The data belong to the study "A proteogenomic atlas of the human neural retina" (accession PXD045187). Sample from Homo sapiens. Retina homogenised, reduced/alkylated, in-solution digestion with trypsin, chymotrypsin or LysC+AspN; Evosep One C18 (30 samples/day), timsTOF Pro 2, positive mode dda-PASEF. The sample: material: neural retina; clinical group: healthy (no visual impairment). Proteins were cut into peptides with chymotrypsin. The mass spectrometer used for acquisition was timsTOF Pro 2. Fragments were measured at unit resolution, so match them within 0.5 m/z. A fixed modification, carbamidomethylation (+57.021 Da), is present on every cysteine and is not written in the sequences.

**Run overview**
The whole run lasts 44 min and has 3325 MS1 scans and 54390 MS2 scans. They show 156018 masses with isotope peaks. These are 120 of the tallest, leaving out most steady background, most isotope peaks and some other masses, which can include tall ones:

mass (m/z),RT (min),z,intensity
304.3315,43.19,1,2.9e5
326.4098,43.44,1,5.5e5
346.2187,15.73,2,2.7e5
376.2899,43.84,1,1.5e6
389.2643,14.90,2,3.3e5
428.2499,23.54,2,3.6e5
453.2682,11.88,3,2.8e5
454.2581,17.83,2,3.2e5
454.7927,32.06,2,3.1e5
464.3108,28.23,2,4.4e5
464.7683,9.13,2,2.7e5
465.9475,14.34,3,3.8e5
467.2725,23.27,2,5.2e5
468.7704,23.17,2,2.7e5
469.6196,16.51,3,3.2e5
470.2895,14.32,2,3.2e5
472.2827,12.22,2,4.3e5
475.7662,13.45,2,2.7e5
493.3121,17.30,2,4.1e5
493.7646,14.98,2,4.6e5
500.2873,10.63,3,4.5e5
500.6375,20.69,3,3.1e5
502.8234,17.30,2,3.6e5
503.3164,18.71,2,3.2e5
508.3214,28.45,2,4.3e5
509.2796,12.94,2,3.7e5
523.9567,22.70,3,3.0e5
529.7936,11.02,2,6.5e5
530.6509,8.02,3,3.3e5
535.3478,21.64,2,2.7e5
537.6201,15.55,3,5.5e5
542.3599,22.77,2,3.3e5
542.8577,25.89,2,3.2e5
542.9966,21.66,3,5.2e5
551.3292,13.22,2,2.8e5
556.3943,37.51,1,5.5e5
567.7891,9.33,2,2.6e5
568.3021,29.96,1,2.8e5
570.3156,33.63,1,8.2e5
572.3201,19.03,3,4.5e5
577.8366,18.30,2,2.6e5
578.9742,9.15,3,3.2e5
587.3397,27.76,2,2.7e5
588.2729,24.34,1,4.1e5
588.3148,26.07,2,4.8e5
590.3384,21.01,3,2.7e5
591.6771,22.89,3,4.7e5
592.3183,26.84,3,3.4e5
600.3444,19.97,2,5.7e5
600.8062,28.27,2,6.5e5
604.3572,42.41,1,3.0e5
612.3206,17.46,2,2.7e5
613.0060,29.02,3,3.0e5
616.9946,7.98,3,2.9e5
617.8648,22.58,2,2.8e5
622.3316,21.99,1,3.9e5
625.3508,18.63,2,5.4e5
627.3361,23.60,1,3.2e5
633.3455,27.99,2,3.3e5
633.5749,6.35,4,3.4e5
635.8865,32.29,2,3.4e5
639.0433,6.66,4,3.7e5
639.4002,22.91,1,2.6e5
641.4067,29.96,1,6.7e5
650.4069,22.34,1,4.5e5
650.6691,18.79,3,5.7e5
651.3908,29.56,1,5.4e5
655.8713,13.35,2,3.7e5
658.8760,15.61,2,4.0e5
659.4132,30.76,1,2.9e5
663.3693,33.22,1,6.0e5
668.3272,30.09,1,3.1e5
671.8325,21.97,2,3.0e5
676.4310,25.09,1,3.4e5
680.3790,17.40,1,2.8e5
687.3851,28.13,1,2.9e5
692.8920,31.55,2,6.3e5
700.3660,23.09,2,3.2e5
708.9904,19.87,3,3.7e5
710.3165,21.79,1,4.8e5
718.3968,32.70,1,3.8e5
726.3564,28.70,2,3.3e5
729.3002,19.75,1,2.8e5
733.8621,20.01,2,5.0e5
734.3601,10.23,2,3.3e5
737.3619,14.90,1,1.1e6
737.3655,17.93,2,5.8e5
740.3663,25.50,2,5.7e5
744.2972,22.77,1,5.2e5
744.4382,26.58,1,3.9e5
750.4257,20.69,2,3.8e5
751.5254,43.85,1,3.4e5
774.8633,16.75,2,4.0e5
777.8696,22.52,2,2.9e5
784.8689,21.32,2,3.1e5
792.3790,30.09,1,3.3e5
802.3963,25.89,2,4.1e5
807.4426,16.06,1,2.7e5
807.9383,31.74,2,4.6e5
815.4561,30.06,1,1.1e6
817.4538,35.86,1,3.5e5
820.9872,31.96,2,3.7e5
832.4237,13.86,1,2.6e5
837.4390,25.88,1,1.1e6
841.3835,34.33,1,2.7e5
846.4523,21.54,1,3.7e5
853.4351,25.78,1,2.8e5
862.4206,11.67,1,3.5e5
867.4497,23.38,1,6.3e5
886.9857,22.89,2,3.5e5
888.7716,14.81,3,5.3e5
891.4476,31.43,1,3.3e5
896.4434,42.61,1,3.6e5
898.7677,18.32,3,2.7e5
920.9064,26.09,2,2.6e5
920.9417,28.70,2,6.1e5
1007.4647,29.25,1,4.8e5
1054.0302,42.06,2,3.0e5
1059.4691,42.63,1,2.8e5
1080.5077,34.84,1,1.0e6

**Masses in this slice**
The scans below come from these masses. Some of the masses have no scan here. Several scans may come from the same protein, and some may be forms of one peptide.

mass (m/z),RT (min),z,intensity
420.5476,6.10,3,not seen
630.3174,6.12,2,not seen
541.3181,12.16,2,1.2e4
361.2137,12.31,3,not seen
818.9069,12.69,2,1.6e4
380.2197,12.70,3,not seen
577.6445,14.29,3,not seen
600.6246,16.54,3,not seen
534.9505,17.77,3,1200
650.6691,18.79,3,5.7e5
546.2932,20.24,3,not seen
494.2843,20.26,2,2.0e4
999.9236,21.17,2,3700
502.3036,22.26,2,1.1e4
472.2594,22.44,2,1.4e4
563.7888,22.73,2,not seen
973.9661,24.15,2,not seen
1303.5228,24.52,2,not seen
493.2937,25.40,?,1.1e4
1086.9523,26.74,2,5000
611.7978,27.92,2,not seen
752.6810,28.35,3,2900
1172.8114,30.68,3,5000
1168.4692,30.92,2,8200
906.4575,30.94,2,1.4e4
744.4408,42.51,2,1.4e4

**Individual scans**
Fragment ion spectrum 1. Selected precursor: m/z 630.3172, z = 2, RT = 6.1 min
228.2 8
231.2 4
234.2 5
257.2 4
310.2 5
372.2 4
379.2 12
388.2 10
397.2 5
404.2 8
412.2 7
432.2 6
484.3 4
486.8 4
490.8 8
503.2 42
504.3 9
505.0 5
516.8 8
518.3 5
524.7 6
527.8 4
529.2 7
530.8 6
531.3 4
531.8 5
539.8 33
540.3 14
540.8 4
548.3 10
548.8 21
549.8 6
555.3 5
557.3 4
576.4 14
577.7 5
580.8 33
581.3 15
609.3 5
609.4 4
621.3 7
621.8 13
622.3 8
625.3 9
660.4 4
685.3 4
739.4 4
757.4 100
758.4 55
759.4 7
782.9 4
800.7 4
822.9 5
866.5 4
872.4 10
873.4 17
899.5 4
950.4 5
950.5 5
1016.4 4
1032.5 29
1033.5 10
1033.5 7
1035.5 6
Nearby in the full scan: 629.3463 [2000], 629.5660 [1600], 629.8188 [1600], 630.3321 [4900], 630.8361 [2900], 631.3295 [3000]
Possible sequences: {"VKCDPRHGKY": 0.99}
Protein: Tubulin alpha-1B chain (TUBA1B, P68363) (or a close relative)
Assignments:
- y2, 310.2
- y4, 504.3
- y5, 660.4
- y6, 757.4
- y7, 872.4
- y8, 1032.5
- y8^2, 516.8
- y9^2, 580.8
- b2, 228.2
- b3, 388.2
- b4, 503.2
- b8, 950.4
- b9^2, 539.8
- precursor-H2O^2, 621.3
- y6 isotope, 758.4
- y8 isotope, 1033.5

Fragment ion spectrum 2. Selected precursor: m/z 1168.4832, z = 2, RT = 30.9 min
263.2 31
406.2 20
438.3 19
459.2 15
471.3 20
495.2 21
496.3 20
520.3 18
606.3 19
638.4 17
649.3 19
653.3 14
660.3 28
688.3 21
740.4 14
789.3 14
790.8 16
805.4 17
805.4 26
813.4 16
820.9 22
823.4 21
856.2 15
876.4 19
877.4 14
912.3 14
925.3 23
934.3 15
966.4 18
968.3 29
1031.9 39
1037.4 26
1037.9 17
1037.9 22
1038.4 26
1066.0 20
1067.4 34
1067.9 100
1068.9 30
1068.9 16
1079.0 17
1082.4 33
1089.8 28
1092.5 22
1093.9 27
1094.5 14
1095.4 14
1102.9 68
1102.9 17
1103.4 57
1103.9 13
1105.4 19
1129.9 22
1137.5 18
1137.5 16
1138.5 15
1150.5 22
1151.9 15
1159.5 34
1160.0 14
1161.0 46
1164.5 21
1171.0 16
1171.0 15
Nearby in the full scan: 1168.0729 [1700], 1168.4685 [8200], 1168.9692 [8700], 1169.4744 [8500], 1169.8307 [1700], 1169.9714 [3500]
Possible sequences: {"YVGEGM[+15.9949]EEGEFSEAREDMAAL": 0.99}
Protein: Tubulin alpha-1B chain (TUBA1B, P68363) (or a close relative)
Assignments:
- y5, 520.3
- y6, 649.3
- y7, 805.4
- y8, 876.4
- y10, 1092.5
- y19^2, 1037.4
- b2, 263.2
- b6, 653.3
- b9, 968.3
- b18^2, 1031.9
- b19^2, 1067.9
- b20^2, 1102.9
- precursor-H2O^2, 1159.5

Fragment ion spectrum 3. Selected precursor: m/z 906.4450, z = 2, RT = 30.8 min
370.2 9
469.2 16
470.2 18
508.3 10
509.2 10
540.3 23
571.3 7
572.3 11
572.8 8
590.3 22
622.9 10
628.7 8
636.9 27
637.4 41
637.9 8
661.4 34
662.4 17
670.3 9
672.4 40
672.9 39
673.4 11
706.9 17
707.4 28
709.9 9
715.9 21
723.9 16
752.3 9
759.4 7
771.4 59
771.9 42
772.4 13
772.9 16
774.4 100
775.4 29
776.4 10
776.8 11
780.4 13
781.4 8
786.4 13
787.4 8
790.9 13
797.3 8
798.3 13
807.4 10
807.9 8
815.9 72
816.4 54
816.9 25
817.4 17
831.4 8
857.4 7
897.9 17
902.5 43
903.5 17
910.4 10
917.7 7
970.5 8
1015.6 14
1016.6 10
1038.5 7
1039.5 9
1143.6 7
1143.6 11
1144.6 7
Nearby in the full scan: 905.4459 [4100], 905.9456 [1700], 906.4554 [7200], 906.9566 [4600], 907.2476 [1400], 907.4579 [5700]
Possible sequences: {"RFQSAAIGALQEASEAY": 0.99}
Protein: Histone H3.3 (H3-3A, P84243) (or a close relative)
Assignments:
- y4, 469.2
- y5, 540.3
- y7, 797.3
- y8, 910.4
- y10, 1038.5
- b5, 590.3
- b6, 661.4
- b7, 774.4
- b8, 831.4
- b9, 902.5
- b10, 1015.6
- b11, 1143.6
- b13^2, 672.4
- b16^2, 815.9
- b5-H2O, 572.3
- b15^2 or y7-NH3, 780.4
- b6 isotope, 662.4
- b7 isotope, 775.4
- b9 isotope, 903.5
- b10 isotope, 1016.6
- b11 isotope, 1144.6

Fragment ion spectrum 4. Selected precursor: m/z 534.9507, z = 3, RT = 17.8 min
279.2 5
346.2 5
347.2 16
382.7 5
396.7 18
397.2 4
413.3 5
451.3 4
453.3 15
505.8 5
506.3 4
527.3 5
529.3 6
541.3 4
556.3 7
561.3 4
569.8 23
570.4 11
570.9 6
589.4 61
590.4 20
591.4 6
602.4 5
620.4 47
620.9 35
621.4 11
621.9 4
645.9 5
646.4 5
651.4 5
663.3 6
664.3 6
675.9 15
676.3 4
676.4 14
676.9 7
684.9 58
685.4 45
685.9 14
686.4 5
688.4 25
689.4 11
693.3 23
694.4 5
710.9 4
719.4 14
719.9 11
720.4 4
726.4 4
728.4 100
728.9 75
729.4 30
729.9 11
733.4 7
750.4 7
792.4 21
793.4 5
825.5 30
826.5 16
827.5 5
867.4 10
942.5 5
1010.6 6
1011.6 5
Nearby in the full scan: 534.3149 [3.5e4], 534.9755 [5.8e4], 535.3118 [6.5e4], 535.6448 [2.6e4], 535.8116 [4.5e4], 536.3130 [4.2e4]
Possible sequences: {"FSETGAGKHVPRAVF": 0.99}
Protein: Tubulin alpha-1B chain (TUBA1B, P68363) (or a close relative)
Assignments:
- y5, 589.4
- y6, 688.4
- y7, 825.5
- y7^2, 413.3
- y9, 1010.6
- y9^2, 505.8
- y10^2, 541.3
- y11^2, 569.8
- y12^2, 620.4
- y13^2, 684.9
- y14^2, 728.4
- b11^2, 556.3
- y13-H2O^2, 675.9
- b3-H2O, 346.2
- b14^2 or y14-H2O^2, 719.4
- y5 isotope, 590.4
- y6 isotope, 689.4
- y7 isotope, 826.5
- y9 isotope, 1011.6

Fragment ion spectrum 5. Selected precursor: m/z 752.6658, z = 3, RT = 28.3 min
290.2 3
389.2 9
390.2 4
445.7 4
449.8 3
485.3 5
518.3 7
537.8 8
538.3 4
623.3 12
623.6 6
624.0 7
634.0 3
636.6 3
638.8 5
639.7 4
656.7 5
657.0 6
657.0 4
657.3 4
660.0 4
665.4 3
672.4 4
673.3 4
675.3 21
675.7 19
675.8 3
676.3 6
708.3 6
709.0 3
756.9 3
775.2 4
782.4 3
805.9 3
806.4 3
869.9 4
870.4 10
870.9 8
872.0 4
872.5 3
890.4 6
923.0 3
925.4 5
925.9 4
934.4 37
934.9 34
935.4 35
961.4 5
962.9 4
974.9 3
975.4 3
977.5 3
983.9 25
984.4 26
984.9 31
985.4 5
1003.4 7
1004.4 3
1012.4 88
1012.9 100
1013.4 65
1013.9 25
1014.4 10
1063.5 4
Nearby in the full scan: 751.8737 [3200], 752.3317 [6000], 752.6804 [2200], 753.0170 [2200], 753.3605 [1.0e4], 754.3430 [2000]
Possible sequences: {"SEAREDMAALEKDYEEVGVD": 0.99}
Protein: Tubulin alpha-1B chain (TUBA1B, P68363) (or a close relative)
Assignments:
- y3, 290.2
- y4, 389.2
- y5, 518.3
- y8, 925.4
- y17^2, 984.9
- b8, 890.4
- b9, 961.4
- b10^2, 537.8
- b15^2, 869.9
- b16^2, 934.4
- b16^3, 623.3
- b17^2, 983.9
- b18^2, 1012.9
- b18^3 or y12-NH3^2, 675.7

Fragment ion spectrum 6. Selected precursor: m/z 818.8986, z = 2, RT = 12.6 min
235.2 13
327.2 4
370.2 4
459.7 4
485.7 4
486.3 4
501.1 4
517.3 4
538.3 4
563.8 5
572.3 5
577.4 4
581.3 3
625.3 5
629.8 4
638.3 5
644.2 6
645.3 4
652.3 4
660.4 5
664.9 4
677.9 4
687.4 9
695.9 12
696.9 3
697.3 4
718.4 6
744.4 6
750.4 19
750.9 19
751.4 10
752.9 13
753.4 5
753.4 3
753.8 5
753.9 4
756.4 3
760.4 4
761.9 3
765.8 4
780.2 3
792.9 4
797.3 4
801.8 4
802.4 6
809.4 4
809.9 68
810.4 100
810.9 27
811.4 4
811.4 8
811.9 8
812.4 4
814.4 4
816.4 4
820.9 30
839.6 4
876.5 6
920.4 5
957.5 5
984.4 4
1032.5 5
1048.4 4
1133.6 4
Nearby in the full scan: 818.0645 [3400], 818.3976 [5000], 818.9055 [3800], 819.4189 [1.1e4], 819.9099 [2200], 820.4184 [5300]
Possible sequences: {"HPEQLITGKEDAANN": 0.99}
Protein: Tubulin alpha-1B chain (TUBA1B, P68363) (or a close relative)
Assignments:
- y10, 1032.5
- y14^2, 750.4
- b2, 235.2
- b6, 718.4
- b8, 876.5
- b10, 1133.6
- b13^2, 695.9
- b14^2, 752.9
- y5-H2O, 486.3
- b7-NH3, 802.4
- a5, 577.4
- precursor-H2O^2, 809.9

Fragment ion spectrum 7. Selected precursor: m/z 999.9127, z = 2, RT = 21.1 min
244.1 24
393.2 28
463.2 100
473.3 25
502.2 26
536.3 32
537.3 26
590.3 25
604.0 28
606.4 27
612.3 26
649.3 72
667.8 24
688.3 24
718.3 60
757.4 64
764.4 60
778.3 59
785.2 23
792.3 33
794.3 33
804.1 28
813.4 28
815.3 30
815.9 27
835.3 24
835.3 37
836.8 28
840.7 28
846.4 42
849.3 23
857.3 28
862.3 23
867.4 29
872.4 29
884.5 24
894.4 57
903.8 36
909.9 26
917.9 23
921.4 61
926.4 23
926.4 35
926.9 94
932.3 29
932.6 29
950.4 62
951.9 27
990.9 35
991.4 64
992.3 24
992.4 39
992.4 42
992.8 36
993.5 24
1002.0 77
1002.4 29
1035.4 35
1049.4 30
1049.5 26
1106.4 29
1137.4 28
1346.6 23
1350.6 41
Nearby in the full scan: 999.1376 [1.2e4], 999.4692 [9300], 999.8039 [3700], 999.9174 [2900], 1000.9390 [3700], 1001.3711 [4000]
Possible sequences: {"KDYEEVGVDSVEGEGEEE": 0.90}
Assignments:
- y4, 463.2
- y6, 649.3
- y7, 778.3
- b2, 244.1
- b4, 536.3
- b6, 764.4
- b9, 1035.4
- b12, 1350.6
- b17^2, 926.4
- precursor-H2O^2, 991.4

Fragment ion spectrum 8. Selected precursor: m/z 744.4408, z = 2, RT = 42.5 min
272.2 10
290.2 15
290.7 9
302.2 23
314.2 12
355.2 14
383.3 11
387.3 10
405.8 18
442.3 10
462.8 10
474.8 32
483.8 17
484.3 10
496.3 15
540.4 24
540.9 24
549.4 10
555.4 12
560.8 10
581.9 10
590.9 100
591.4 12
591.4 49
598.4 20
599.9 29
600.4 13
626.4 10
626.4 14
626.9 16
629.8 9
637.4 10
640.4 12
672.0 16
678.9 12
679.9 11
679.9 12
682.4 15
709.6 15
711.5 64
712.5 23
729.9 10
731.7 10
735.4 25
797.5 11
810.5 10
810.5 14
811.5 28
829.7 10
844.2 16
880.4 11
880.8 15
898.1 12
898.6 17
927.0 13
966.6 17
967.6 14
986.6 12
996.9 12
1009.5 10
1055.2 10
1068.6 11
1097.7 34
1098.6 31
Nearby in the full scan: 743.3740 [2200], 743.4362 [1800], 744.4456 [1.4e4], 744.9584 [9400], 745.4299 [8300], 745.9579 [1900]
Possible sequences: {"RLISQIVSSITASL": 0.99}
Protein: Tubulin alpha-1B chain (TUBA1B, P68363) (or a close relative)
Assignments:
- y3, 290.2
- y6, 591.4
- b3, 383.3
- b5, 598.4
- b6, 711.5
- b7, 810.5
- b10, 1097.7
- y3-H2O, 272.2
- b9-H2O, 966.6
- b11-H2O^2, 590.9
- a3, 355.2
- a4, 442.3
- precursor-H2O^2, 735.4
- b6 isotope, 712.5

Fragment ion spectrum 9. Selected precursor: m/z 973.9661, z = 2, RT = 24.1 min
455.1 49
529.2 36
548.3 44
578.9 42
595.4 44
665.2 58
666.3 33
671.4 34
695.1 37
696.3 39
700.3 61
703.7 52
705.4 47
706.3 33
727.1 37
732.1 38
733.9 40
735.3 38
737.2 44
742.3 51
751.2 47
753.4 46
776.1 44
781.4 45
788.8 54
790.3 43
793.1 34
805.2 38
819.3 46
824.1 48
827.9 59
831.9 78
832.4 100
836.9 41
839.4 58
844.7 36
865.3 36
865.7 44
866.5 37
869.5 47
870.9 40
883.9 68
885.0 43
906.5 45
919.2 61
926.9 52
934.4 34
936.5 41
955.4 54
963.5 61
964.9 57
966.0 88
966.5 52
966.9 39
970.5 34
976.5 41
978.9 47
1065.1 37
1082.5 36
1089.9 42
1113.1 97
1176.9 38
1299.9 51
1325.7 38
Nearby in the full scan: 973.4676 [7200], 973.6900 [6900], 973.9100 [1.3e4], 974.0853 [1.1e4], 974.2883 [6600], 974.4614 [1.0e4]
Possible sequences: no confident match

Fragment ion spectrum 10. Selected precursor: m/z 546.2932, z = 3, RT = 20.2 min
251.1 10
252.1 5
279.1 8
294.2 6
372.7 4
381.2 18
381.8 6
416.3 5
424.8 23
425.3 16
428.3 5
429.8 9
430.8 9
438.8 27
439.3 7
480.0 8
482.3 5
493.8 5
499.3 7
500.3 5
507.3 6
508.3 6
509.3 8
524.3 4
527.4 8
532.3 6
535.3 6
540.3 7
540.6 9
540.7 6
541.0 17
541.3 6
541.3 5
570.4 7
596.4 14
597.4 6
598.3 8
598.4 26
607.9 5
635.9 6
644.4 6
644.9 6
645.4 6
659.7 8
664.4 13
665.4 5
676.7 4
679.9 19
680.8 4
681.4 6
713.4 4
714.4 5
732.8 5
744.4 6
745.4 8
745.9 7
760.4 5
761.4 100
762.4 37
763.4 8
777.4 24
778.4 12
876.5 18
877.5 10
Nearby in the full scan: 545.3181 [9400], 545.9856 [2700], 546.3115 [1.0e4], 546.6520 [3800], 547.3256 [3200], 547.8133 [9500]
Possible sequences: {"DYAGKNKVPELQKF": 0.99}
Protein: Cytochrome c oxidase subunit 7A2-like, mitochondrial (COX7A2L, O14548)
Assignments:
- y2, 294.2
- y5, 664.4
- y6, 761.4
- y11^2, 644.4
- y12^2, 679.9
- b2, 279.1
- b7, 777.4
- b8, 876.5
- b8^2, 438.8
- y6-NH3, 744.4
- b8-H2O^2, 429.8
- a2, 251.1
- precursor-H2O^3, 540.6
- y5 isotope, 665.4
- y6 isotope, 762.4
- b7 isotope, 778.4
- b8 isotope, 877.5

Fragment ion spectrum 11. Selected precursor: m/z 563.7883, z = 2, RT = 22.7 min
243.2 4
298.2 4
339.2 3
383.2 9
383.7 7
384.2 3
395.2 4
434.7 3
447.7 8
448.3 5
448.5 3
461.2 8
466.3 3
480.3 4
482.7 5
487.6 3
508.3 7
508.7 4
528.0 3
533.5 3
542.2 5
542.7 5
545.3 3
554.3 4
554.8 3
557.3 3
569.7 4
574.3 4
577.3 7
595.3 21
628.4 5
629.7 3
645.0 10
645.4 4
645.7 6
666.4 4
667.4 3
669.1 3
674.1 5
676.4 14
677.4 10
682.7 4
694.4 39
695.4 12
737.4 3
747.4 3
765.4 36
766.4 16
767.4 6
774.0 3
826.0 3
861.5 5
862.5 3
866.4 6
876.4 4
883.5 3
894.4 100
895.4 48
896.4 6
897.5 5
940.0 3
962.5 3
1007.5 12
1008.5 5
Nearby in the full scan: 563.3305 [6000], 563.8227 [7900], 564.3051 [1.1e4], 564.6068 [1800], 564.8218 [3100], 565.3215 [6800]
Possible sequences: {"HEQLSVAEIT": 0.99}
Protein: Tubulin alpha-1B chain (TUBA1B, P68363) (or a close relative)
Assignments:
- b3, 395.2
- b4, 508.3
- b5, 595.3
- b6, 694.4
- b7, 765.4
- b7^2, 383.2
- b8, 894.4
- b8^2, 447.7
- b9, 1007.5
- b5-H2O, 577.3
- b6-H2O, 676.4
- b7-H2O, 747.4
- b8-H2O, 876.4
- a4, 480.3
- a6, 666.4
- a7, 737.4
- a8, 866.4
- b6 isotope, 695.4
- b7 isotope, 766.4
- b8 isotope, 895.4
- b9 isotope, 1008.5

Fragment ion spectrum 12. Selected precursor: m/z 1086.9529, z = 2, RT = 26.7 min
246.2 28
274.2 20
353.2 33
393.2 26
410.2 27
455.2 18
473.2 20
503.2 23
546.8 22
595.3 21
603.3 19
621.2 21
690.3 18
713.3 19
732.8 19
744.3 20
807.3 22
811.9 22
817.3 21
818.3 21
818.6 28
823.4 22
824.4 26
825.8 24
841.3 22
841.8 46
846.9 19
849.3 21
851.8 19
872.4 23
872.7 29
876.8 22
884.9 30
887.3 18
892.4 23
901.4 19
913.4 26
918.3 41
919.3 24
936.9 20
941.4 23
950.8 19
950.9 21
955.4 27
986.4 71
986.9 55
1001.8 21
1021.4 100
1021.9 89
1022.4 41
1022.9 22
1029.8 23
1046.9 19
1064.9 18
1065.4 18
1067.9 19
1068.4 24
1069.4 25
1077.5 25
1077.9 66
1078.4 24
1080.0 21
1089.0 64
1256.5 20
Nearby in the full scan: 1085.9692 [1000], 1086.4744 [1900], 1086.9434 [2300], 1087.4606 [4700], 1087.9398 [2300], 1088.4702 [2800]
Possible sequences: {"VGEGMEEGEFSEAREDM[+15.9949]AAL": 0.85}
Protein: Tubulin alpha-1B chain (TUBA1B, P68363) (or a close relative)
Assignments:
- y3, 274.2
- y8, 892.4
- y9, 1021.4
- b6, 603.3
- b9, 918.3
- b10, 1065.4
- b18^2, 986.4
- precursor-H2O^2, 1077.9
- b9 isotope, 919.3

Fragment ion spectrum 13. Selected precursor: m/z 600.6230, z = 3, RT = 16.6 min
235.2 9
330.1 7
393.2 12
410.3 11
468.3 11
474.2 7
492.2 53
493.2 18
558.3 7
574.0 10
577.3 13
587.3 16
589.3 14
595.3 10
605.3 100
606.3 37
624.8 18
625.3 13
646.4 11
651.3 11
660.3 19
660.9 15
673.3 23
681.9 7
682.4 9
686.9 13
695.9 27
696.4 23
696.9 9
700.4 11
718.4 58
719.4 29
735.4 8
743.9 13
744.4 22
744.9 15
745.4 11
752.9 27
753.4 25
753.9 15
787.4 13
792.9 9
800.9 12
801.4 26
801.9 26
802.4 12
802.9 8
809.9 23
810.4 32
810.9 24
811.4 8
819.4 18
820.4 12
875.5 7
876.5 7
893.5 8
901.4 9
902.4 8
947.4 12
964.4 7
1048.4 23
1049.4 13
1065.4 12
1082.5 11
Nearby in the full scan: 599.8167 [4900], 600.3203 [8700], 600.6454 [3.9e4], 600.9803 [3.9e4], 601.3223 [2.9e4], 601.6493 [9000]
Against scan 6, the neutral mass is about 163.06 Da heavier. The peaks in common include that scan's b2, b6, b13^2 and b14^2.
Possible sequences: {"HPEQLITGKEDAANNY": 0.99}
Protein: Tubulin alpha-1B chain (TUBA1B, P68363) (or a close relative)
Assignments:
- y3, 410.3
- y10, 1082.5
- b2, 235.2
- b4, 492.2
- b5, 605.3
- b6, 718.4
- b7, 819.4
- b11^2, 624.8
- b12^2, 660.3
- b13^2, 695.9
- b14^2, 752.9
- b15^2, 809.9
- y3-NH3, 393.2
- y9-NH3, 964.4
- b4-H2O, 474.2
- b5-H2O, 587.3
- b6-H2O, 700.4
- b10-H2O^2, 558.3
- b4 isotope, 493.2
- b5 isotope, 606.3
- b6 isotope, 719.4
- b7 isotope, 820.4

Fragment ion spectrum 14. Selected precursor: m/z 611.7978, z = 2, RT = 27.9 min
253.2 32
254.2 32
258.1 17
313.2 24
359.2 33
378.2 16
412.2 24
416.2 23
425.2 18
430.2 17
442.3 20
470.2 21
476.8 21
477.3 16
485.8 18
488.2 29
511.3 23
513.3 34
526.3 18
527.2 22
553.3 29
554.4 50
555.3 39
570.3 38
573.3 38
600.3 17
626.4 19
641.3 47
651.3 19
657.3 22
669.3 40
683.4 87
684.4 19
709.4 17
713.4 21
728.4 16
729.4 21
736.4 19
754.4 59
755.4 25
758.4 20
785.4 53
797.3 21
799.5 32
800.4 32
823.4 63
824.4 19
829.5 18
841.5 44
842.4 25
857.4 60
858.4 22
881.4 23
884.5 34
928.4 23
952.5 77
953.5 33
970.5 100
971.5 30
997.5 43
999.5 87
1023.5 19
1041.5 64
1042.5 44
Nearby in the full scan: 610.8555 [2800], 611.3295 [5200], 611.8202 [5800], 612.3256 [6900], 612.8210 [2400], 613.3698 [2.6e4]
Relative to scan 3, the neutral mass is about 589.29 Da lighter. Shared peaks include that scan's y7. Moved by the same mass: scan 3's b9 to 313.2 (b4 here), b11 to 554.4 (b6 here).
Possible sequences: {"AIGALQEASEAY": 0.99}
Protein: Histone H3.3 (H3-3A, P84243) (or a close relative)
Assignments:
- y2, 253.2
- y6, 669.3
- y7, 797.3
- b4, 313.2
- b6, 554.4
- b7, 683.4
- b8, 754.4
- b9, 841.5
- b10, 970.5
- b11, 1041.5
- y6-H2O, 651.3
- b8-H2O, 736.4
- b9-H2O, 823.4
- b10-H2O, 952.5
- b11-H2O, 1023.5
- b7 isotope, 684.4
- b8 isotope, 755.4
- b9 isotope, 842.4
- b10-H2O isotope, 953.5
- b10 isotope, 971.5
- b11 isotope, 1042.5

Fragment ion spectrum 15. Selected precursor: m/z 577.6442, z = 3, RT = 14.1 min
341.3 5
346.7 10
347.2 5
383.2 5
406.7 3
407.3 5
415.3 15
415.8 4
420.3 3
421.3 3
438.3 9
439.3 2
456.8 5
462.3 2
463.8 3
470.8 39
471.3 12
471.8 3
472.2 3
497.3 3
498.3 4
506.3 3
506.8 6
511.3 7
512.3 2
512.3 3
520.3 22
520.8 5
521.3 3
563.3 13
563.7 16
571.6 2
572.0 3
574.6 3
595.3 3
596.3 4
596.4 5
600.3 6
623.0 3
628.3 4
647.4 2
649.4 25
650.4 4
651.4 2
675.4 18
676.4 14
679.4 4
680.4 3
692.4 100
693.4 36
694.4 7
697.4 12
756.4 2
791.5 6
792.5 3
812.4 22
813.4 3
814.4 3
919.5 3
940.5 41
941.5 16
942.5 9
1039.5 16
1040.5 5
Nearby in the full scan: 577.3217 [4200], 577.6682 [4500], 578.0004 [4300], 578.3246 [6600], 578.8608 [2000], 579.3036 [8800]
Possible sequences: {"LHPEQSPLPSLALSEL": 0.60, "ALYNMVVQTTALLFF": 0.15}
Another sequence also explains some of the peaks.
Protein: START domain-containing protein 10 (STARD10, Q9Y365), if the peptide is right
Assignments (top candidate):
- y10, 1039.5
- b6^2, 346.7
- b6-NH3, 675.4
- b6 or b13^2, 692.4
- y10 isotope, 1040.5

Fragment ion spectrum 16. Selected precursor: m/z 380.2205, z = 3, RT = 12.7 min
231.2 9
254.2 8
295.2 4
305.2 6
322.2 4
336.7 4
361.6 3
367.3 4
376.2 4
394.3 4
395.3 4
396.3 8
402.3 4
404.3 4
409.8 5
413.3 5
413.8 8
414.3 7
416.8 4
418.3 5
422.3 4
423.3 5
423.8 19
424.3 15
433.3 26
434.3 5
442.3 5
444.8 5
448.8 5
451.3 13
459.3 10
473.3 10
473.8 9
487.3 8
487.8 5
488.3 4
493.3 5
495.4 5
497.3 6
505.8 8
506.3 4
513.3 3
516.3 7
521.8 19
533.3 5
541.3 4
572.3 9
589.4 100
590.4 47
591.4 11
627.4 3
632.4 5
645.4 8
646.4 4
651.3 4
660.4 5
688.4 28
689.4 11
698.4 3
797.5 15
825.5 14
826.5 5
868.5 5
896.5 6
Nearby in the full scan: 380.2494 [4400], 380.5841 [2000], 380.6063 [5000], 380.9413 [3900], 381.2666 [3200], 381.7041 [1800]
Compared with scan 4, this peptide measures about 464.19 Da lighter. Shared peaks include that scan's y5, y6, y7, y7^2, y9^2 and y10^2.
Possible sequences: {"GAGKHVPRAVF": 0.99}
Protein: Tubulin alpha-1B chain (TUBA1B, P68363) (or a close relative)
Assignments:
- y5, 589.4
- y5^2, 295.2
- y6, 688.4
- y7, 825.5
- y7^2, 413.3
- y9^2, 505.8
- y10^2, 541.3
- b5, 451.3
- b8^2, 402.3
- b10^2, 487.3
- y5-NH3, 572.3
- b5-H2O, 433.3
- b5-H2O isotope, 434.3
- y5 isotope, 590.4
- y6 isotope, 689.4
- y7 isotope, 826.5

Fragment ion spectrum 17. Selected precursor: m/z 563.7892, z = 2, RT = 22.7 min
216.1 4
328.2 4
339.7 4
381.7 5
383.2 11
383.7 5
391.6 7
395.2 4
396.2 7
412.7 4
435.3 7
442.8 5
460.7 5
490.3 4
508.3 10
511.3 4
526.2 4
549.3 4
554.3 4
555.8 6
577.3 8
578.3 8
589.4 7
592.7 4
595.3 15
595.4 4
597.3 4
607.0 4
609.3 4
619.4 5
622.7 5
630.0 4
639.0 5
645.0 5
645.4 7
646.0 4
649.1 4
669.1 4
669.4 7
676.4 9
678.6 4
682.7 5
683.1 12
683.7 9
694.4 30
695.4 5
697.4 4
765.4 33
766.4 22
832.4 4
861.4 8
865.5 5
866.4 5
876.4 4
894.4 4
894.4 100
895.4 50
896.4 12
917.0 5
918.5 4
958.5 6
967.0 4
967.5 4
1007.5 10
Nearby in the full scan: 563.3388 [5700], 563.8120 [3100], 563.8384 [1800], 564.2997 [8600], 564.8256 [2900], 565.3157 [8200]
Same precursor as scan 11 and at about the same time. The peaks in common include that scan's b3, b4, b5, b6, b7, b7^2, b8 and b9.
Possible sequences: {"HEQLSVAEIT": 0.99}
Protein: Tubulin alpha-1B chain (TUBA1B, P68363) (or a close relative)
Assignments:
- y6, 619.4
- b3, 395.2
- b4, 508.3
- b5, 595.3
- b6, 694.4
- b7, 765.4
- b7^2, 383.2
- b8, 894.4
- b9, 1007.5
- b4-H2O, 490.3
- b5-H2O, 577.3
- b6-H2O, 676.4
- b8-H2O, 876.4
- b6 isotope, 695.4
- b8 isotope, 895.4

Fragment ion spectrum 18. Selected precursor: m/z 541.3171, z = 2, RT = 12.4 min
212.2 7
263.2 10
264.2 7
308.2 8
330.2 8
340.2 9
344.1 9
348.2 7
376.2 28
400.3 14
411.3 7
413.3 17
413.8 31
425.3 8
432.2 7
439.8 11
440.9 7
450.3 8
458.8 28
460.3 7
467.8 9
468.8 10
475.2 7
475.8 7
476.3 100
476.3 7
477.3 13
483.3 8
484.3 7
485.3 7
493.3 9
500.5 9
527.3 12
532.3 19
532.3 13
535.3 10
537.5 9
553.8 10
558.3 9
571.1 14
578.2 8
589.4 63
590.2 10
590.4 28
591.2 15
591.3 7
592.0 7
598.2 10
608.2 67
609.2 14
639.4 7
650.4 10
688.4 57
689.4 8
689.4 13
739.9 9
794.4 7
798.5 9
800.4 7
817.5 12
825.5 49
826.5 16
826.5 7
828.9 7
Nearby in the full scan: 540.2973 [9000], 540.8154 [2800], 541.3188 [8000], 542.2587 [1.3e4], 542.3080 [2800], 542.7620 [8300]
Compared with scan 16, this peptide measures about 57.02 Da lighter. Shared peaks include scan 16's y5, y6, y7 and y7^2.
Possible sequences: {"AGKHVPRAVF": 0.99}
Protein: Tubulin alpha-1B chain (TUBA1B, P68363) (or a close relative)
Assignments:
- y5, 589.4
- y6, 688.4
- y7, 825.5
- y7^2, 413.3
- b5, 493.3
- b8, 817.5
- b4-H2O, 376.2
- b5-NH3, 476.3
- b8-NH3, 800.4
- precursor-H2O^2, 532.3
- y5 isotope, 590.2
- y6 isotope, 689.4
- y7 isotope, 826.5

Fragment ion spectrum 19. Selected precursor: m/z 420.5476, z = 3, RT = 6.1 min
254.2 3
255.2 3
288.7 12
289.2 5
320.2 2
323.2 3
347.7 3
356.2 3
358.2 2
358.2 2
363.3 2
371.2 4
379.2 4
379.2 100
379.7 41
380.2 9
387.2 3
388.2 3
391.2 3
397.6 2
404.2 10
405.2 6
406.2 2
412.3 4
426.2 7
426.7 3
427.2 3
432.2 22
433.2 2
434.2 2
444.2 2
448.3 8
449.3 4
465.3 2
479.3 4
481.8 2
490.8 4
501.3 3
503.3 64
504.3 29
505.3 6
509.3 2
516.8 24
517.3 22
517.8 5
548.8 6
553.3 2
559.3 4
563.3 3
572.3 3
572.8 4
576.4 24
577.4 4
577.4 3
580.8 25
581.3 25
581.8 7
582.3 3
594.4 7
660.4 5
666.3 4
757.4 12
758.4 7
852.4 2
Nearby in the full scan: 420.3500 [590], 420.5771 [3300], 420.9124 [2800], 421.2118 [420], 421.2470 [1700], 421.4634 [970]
The same neutral mass as scan 1, in a different charge state and at about the same time. The peaks in common include scan 1's b3, b4, y5, y6, y8^2 and y9^2.
Possible sequences: {"VKCDPRHGKY": 0.99}
Protein: Tubulin alpha-1B chain (TUBA1B, P68363) (or a close relative)
Assignments:
- y5, 660.4
- y6, 757.4
- y8^2, 516.8
- y9^2, 580.8
- b3, 388.2
- b4, 503.3
- y6 isotope, 758.4

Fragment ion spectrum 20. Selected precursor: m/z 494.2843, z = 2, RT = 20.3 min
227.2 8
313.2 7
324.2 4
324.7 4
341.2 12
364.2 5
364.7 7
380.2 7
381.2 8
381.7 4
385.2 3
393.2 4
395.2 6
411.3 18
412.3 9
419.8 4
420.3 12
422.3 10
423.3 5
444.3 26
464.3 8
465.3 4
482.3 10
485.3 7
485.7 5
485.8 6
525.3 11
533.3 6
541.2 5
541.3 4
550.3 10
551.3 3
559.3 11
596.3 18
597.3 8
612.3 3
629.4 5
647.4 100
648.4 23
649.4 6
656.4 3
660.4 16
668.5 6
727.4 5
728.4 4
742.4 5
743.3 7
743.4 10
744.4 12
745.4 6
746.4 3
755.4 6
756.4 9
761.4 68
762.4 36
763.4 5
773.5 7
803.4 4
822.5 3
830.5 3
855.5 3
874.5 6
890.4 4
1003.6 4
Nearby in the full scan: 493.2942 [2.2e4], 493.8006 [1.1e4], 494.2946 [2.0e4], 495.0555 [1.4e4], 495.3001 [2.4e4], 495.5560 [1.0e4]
Possible sequences: {"LINPQGKAF": 0.99}
Protein: Methyl-CpG-binding protein 2 (MECP2, P51608)
Assignments:
- y4, 422.3
- y5, 550.3
- y6, 647.4
- y7, 761.4
- y7^2, 381.2
- y8, 874.5
- b2, 227.2
- b3, 341.2
- b8, 822.5
- y5-NH3, 533.3
- y6-H2O, 629.4
- y7-H2O, 743.4
- y7-NH3, 744.4
- b4-H2O, 420.3
- a3, 313.2
- precursor-H2O^2, 485.3
- y5 isotope, 551.3
- y6 isotope, 648.4
- y7-NH3 isotope, 745.4
- y7 isotope, 762.4

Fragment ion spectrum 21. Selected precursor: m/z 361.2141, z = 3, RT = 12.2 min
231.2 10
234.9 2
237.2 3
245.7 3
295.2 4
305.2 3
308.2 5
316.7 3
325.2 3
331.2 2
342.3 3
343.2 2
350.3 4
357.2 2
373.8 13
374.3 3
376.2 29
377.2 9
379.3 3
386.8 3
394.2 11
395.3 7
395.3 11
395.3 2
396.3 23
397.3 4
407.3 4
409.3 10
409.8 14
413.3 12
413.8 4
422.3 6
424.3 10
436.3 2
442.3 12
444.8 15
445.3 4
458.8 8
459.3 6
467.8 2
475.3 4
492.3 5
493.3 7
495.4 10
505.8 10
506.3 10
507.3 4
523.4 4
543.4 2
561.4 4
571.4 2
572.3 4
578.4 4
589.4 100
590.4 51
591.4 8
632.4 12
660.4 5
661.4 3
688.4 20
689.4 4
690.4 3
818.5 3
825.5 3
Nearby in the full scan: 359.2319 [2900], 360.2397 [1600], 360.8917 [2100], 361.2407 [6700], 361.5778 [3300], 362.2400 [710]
The same neutral mass as scan 18, at another charge and at about the same time. Shared peaks include that scan's b5, y5, y6, y7 and y7^2.
Possible sequences: {"AGKHVPRAVF": 0.99}
Protein: Tubulin alpha-1B chain (TUBA1B, P68363) (or a close relative)
Assignments:
- y4, 492.3
- y5, 589.4
- y5^2, 295.2
- y6, 688.4
- y7, 825.5
- y7^2, 413.3
- y9^2, 505.8
- b4, 394.2
- b5, 493.3
- b7^2, 373.8
- b8^2, 409.3
- b9^2, 458.8
- b4-H2O, 376.2
- y6 isotope, 689.4

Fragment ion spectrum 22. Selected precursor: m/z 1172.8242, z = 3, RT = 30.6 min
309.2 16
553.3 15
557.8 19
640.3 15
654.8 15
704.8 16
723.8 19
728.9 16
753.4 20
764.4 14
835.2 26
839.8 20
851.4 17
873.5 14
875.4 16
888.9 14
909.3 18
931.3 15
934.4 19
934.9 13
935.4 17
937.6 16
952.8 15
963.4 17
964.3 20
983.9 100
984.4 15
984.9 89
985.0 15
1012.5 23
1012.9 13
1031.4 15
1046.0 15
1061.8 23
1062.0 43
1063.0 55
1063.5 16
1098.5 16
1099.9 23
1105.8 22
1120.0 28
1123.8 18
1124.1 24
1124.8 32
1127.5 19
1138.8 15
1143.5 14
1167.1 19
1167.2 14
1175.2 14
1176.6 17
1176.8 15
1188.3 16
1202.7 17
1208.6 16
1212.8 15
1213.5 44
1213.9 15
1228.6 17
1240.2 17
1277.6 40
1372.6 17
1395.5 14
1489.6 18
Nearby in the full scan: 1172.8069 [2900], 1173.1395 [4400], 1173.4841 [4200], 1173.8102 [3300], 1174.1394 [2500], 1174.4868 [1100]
Compared with scan 5, the neutral mass is about 1260.48 Da heavier. Shared peaks include scan 5's b16^2, b17^2 and b18^2.
Possible sequences: {"SEAREDMAALEKDYEEVGVDSVEGEGEEEGEE": 0.90}
Protein: Tubulin alpha-1B chain (TUBA1B, P68363) (or a close relative)
Assignments:
- y9, 964.3
- b13^2, 723.8
- b16^2, 934.4
- b17^2, 983.9
- b18^2, 1012.5
- b20^2, 1120.0
- b22^2, 1212.8
- b23^2, 1277.6
- b31^3, 1124.1
- b19^2 or b29^3, 1062.0
- precursor-H2O^3, 1167.1

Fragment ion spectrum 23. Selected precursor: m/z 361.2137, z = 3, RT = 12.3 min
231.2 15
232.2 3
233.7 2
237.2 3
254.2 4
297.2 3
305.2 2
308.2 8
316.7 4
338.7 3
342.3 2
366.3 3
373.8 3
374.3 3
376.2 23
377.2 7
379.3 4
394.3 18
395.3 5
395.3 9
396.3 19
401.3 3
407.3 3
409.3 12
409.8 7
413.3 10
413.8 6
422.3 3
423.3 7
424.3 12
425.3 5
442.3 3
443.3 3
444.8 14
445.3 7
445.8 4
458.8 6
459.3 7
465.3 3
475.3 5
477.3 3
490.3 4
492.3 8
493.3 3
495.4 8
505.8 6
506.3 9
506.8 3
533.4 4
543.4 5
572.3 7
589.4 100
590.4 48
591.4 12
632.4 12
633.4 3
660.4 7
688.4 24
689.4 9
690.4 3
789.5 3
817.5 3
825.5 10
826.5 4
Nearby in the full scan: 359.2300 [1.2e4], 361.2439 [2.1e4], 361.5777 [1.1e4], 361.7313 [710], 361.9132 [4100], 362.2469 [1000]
The same neutral mass as scan 18, at another charge and at about the same time. Recurring here: that scan's b8, y5, y6, y7 and y7^2.
Possible sequences: {"AGKHVPRAVF": 0.99}
Protein: Tubulin alpha-1B chain (TUBA1B, P68363) (or a close relative)
Assignments:
- y4, 492.3
- y5, 589.4
- y6, 688.4
- y7, 825.5
- y7^2, 413.3
- y8^2, 477.3
- y9^2, 505.8
- b4, 394.3
- b7^2, 373.8
- b8, 817.5
- b8^2, 409.3
- b9^2, 458.8
- b4-H2O, 376.2
- b4 isotope, 395.3
- y6 isotope, 689.4
- y7 isotope, 826.5

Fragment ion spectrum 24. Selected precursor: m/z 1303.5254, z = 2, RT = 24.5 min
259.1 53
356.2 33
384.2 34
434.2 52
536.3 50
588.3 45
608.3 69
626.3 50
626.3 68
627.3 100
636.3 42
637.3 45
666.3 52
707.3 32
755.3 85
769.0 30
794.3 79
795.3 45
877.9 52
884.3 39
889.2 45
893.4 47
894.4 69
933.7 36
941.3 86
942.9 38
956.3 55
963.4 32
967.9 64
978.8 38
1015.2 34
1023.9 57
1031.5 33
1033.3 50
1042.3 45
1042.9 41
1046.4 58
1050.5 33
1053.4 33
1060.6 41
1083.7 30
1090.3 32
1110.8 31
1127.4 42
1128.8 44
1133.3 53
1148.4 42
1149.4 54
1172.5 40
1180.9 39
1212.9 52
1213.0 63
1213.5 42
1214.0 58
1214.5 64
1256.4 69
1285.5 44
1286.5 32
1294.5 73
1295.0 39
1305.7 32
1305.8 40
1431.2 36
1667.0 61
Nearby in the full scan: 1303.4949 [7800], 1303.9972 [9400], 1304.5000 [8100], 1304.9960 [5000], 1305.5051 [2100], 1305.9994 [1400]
Possible sequences: {"EKDYEEVGVDSVEGEGEEEGEEY": 0.99}
Protein: Tubulin alpha-1B chain (TUBA1B, P68363) (or a close relative)
Assignments:
- y5, 626.3
- y6, 755.3
- y7, 884.3
- y8, 941.3
- y10, 1127.4
- y11, 1256.4
- b4, 536.3
- b6, 794.3
- b7, 893.4
- b9-H2O, 1031.5
- precursor-H2O^2, 1294.5
- b6 isotope, 795.3

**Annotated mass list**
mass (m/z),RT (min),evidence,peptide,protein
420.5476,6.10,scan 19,VKCDPRHGKY,TUBA1B (or a close relative)
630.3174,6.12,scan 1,VKCDPRHGKY,TUBA1B (or a close relative)
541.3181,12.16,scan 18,AGKHVPRAVF,TUBA1B (or a close relative)
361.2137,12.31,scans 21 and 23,AGKHVPRAVF,TUBA1B (or a close relative)
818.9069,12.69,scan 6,HPEQLITGKEDAANN,TUBA1B (or a close relative)
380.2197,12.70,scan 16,GAGKHVPRAVF,TUBA1B (or a close relative)
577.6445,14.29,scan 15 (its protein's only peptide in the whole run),LHPEQSPLPSLALSEL (uncertain),"STARD10, if the peptide is right (rests on one peptide)"
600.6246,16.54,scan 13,HPEQLITGKEDAANNY,TUBA1B (or a close relative)
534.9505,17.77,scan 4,FSETGAGKHVPRAVF,TUBA1B (or a close relative)
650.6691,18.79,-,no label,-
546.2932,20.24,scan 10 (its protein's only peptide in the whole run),DYAGKNKVPELQKF,COX7A2L (rests on one peptide)
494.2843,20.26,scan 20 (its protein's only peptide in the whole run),LINPQGKAF,MECP2 (rests on one peptide)
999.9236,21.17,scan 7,KDYEEVGVDSVEGEGEEE,-
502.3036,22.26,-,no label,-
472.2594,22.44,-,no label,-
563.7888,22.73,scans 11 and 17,HEQLSVAEIT,TUBA1B (or a close relative)
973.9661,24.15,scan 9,no label,-
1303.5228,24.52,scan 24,EKDYEEVGVDSVEGEGEEEGEEY,TUBA1B (or a close relative)
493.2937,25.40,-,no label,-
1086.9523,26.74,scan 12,VGEGMEEGEFSEAREDM[+15.9949]AAL,TUBA1B (or a close relative)
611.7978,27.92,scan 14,AIGALQEASEAY,H3-3A (or a close relative)
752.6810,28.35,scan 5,SEAREDMAALEKDYEEVGVD,TUBA1B (or a close relative)
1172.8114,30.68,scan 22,SEAREDMAALEKDYEEVGVDSVEGEGEEEGEE,TUBA1B (or a close relative)
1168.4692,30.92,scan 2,YVGEGM[+15.9949]EEGEFSEAREDMAAL,TUBA1B (or a close relative)
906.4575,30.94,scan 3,RFQSAAIGALQEASEAY,H3-3A (or a close relative)
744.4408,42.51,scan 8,RLISQIVSSITASL,TUBA1B (or a close relative)

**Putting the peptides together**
- Scans 1, 2, 4, 5, 6, 8, 11, 12, 13, 16, 17, 18, 19, 21, 22, 23 and 24: 13 peptides of Tubulin alpha-1B chain (TUBA1B, P68363). These scans cover residues 53-67, 88-103, 229-242, 283-292, 303-312 and 408-451 of its 451 residues. Each could also come from a close relative.
- Scans 3 and 14: 2 peptides of Histone H3.3 (H3-3A, P84243). These scans cover residues 84-100 of its 136 residues. Each could also come from a close relative.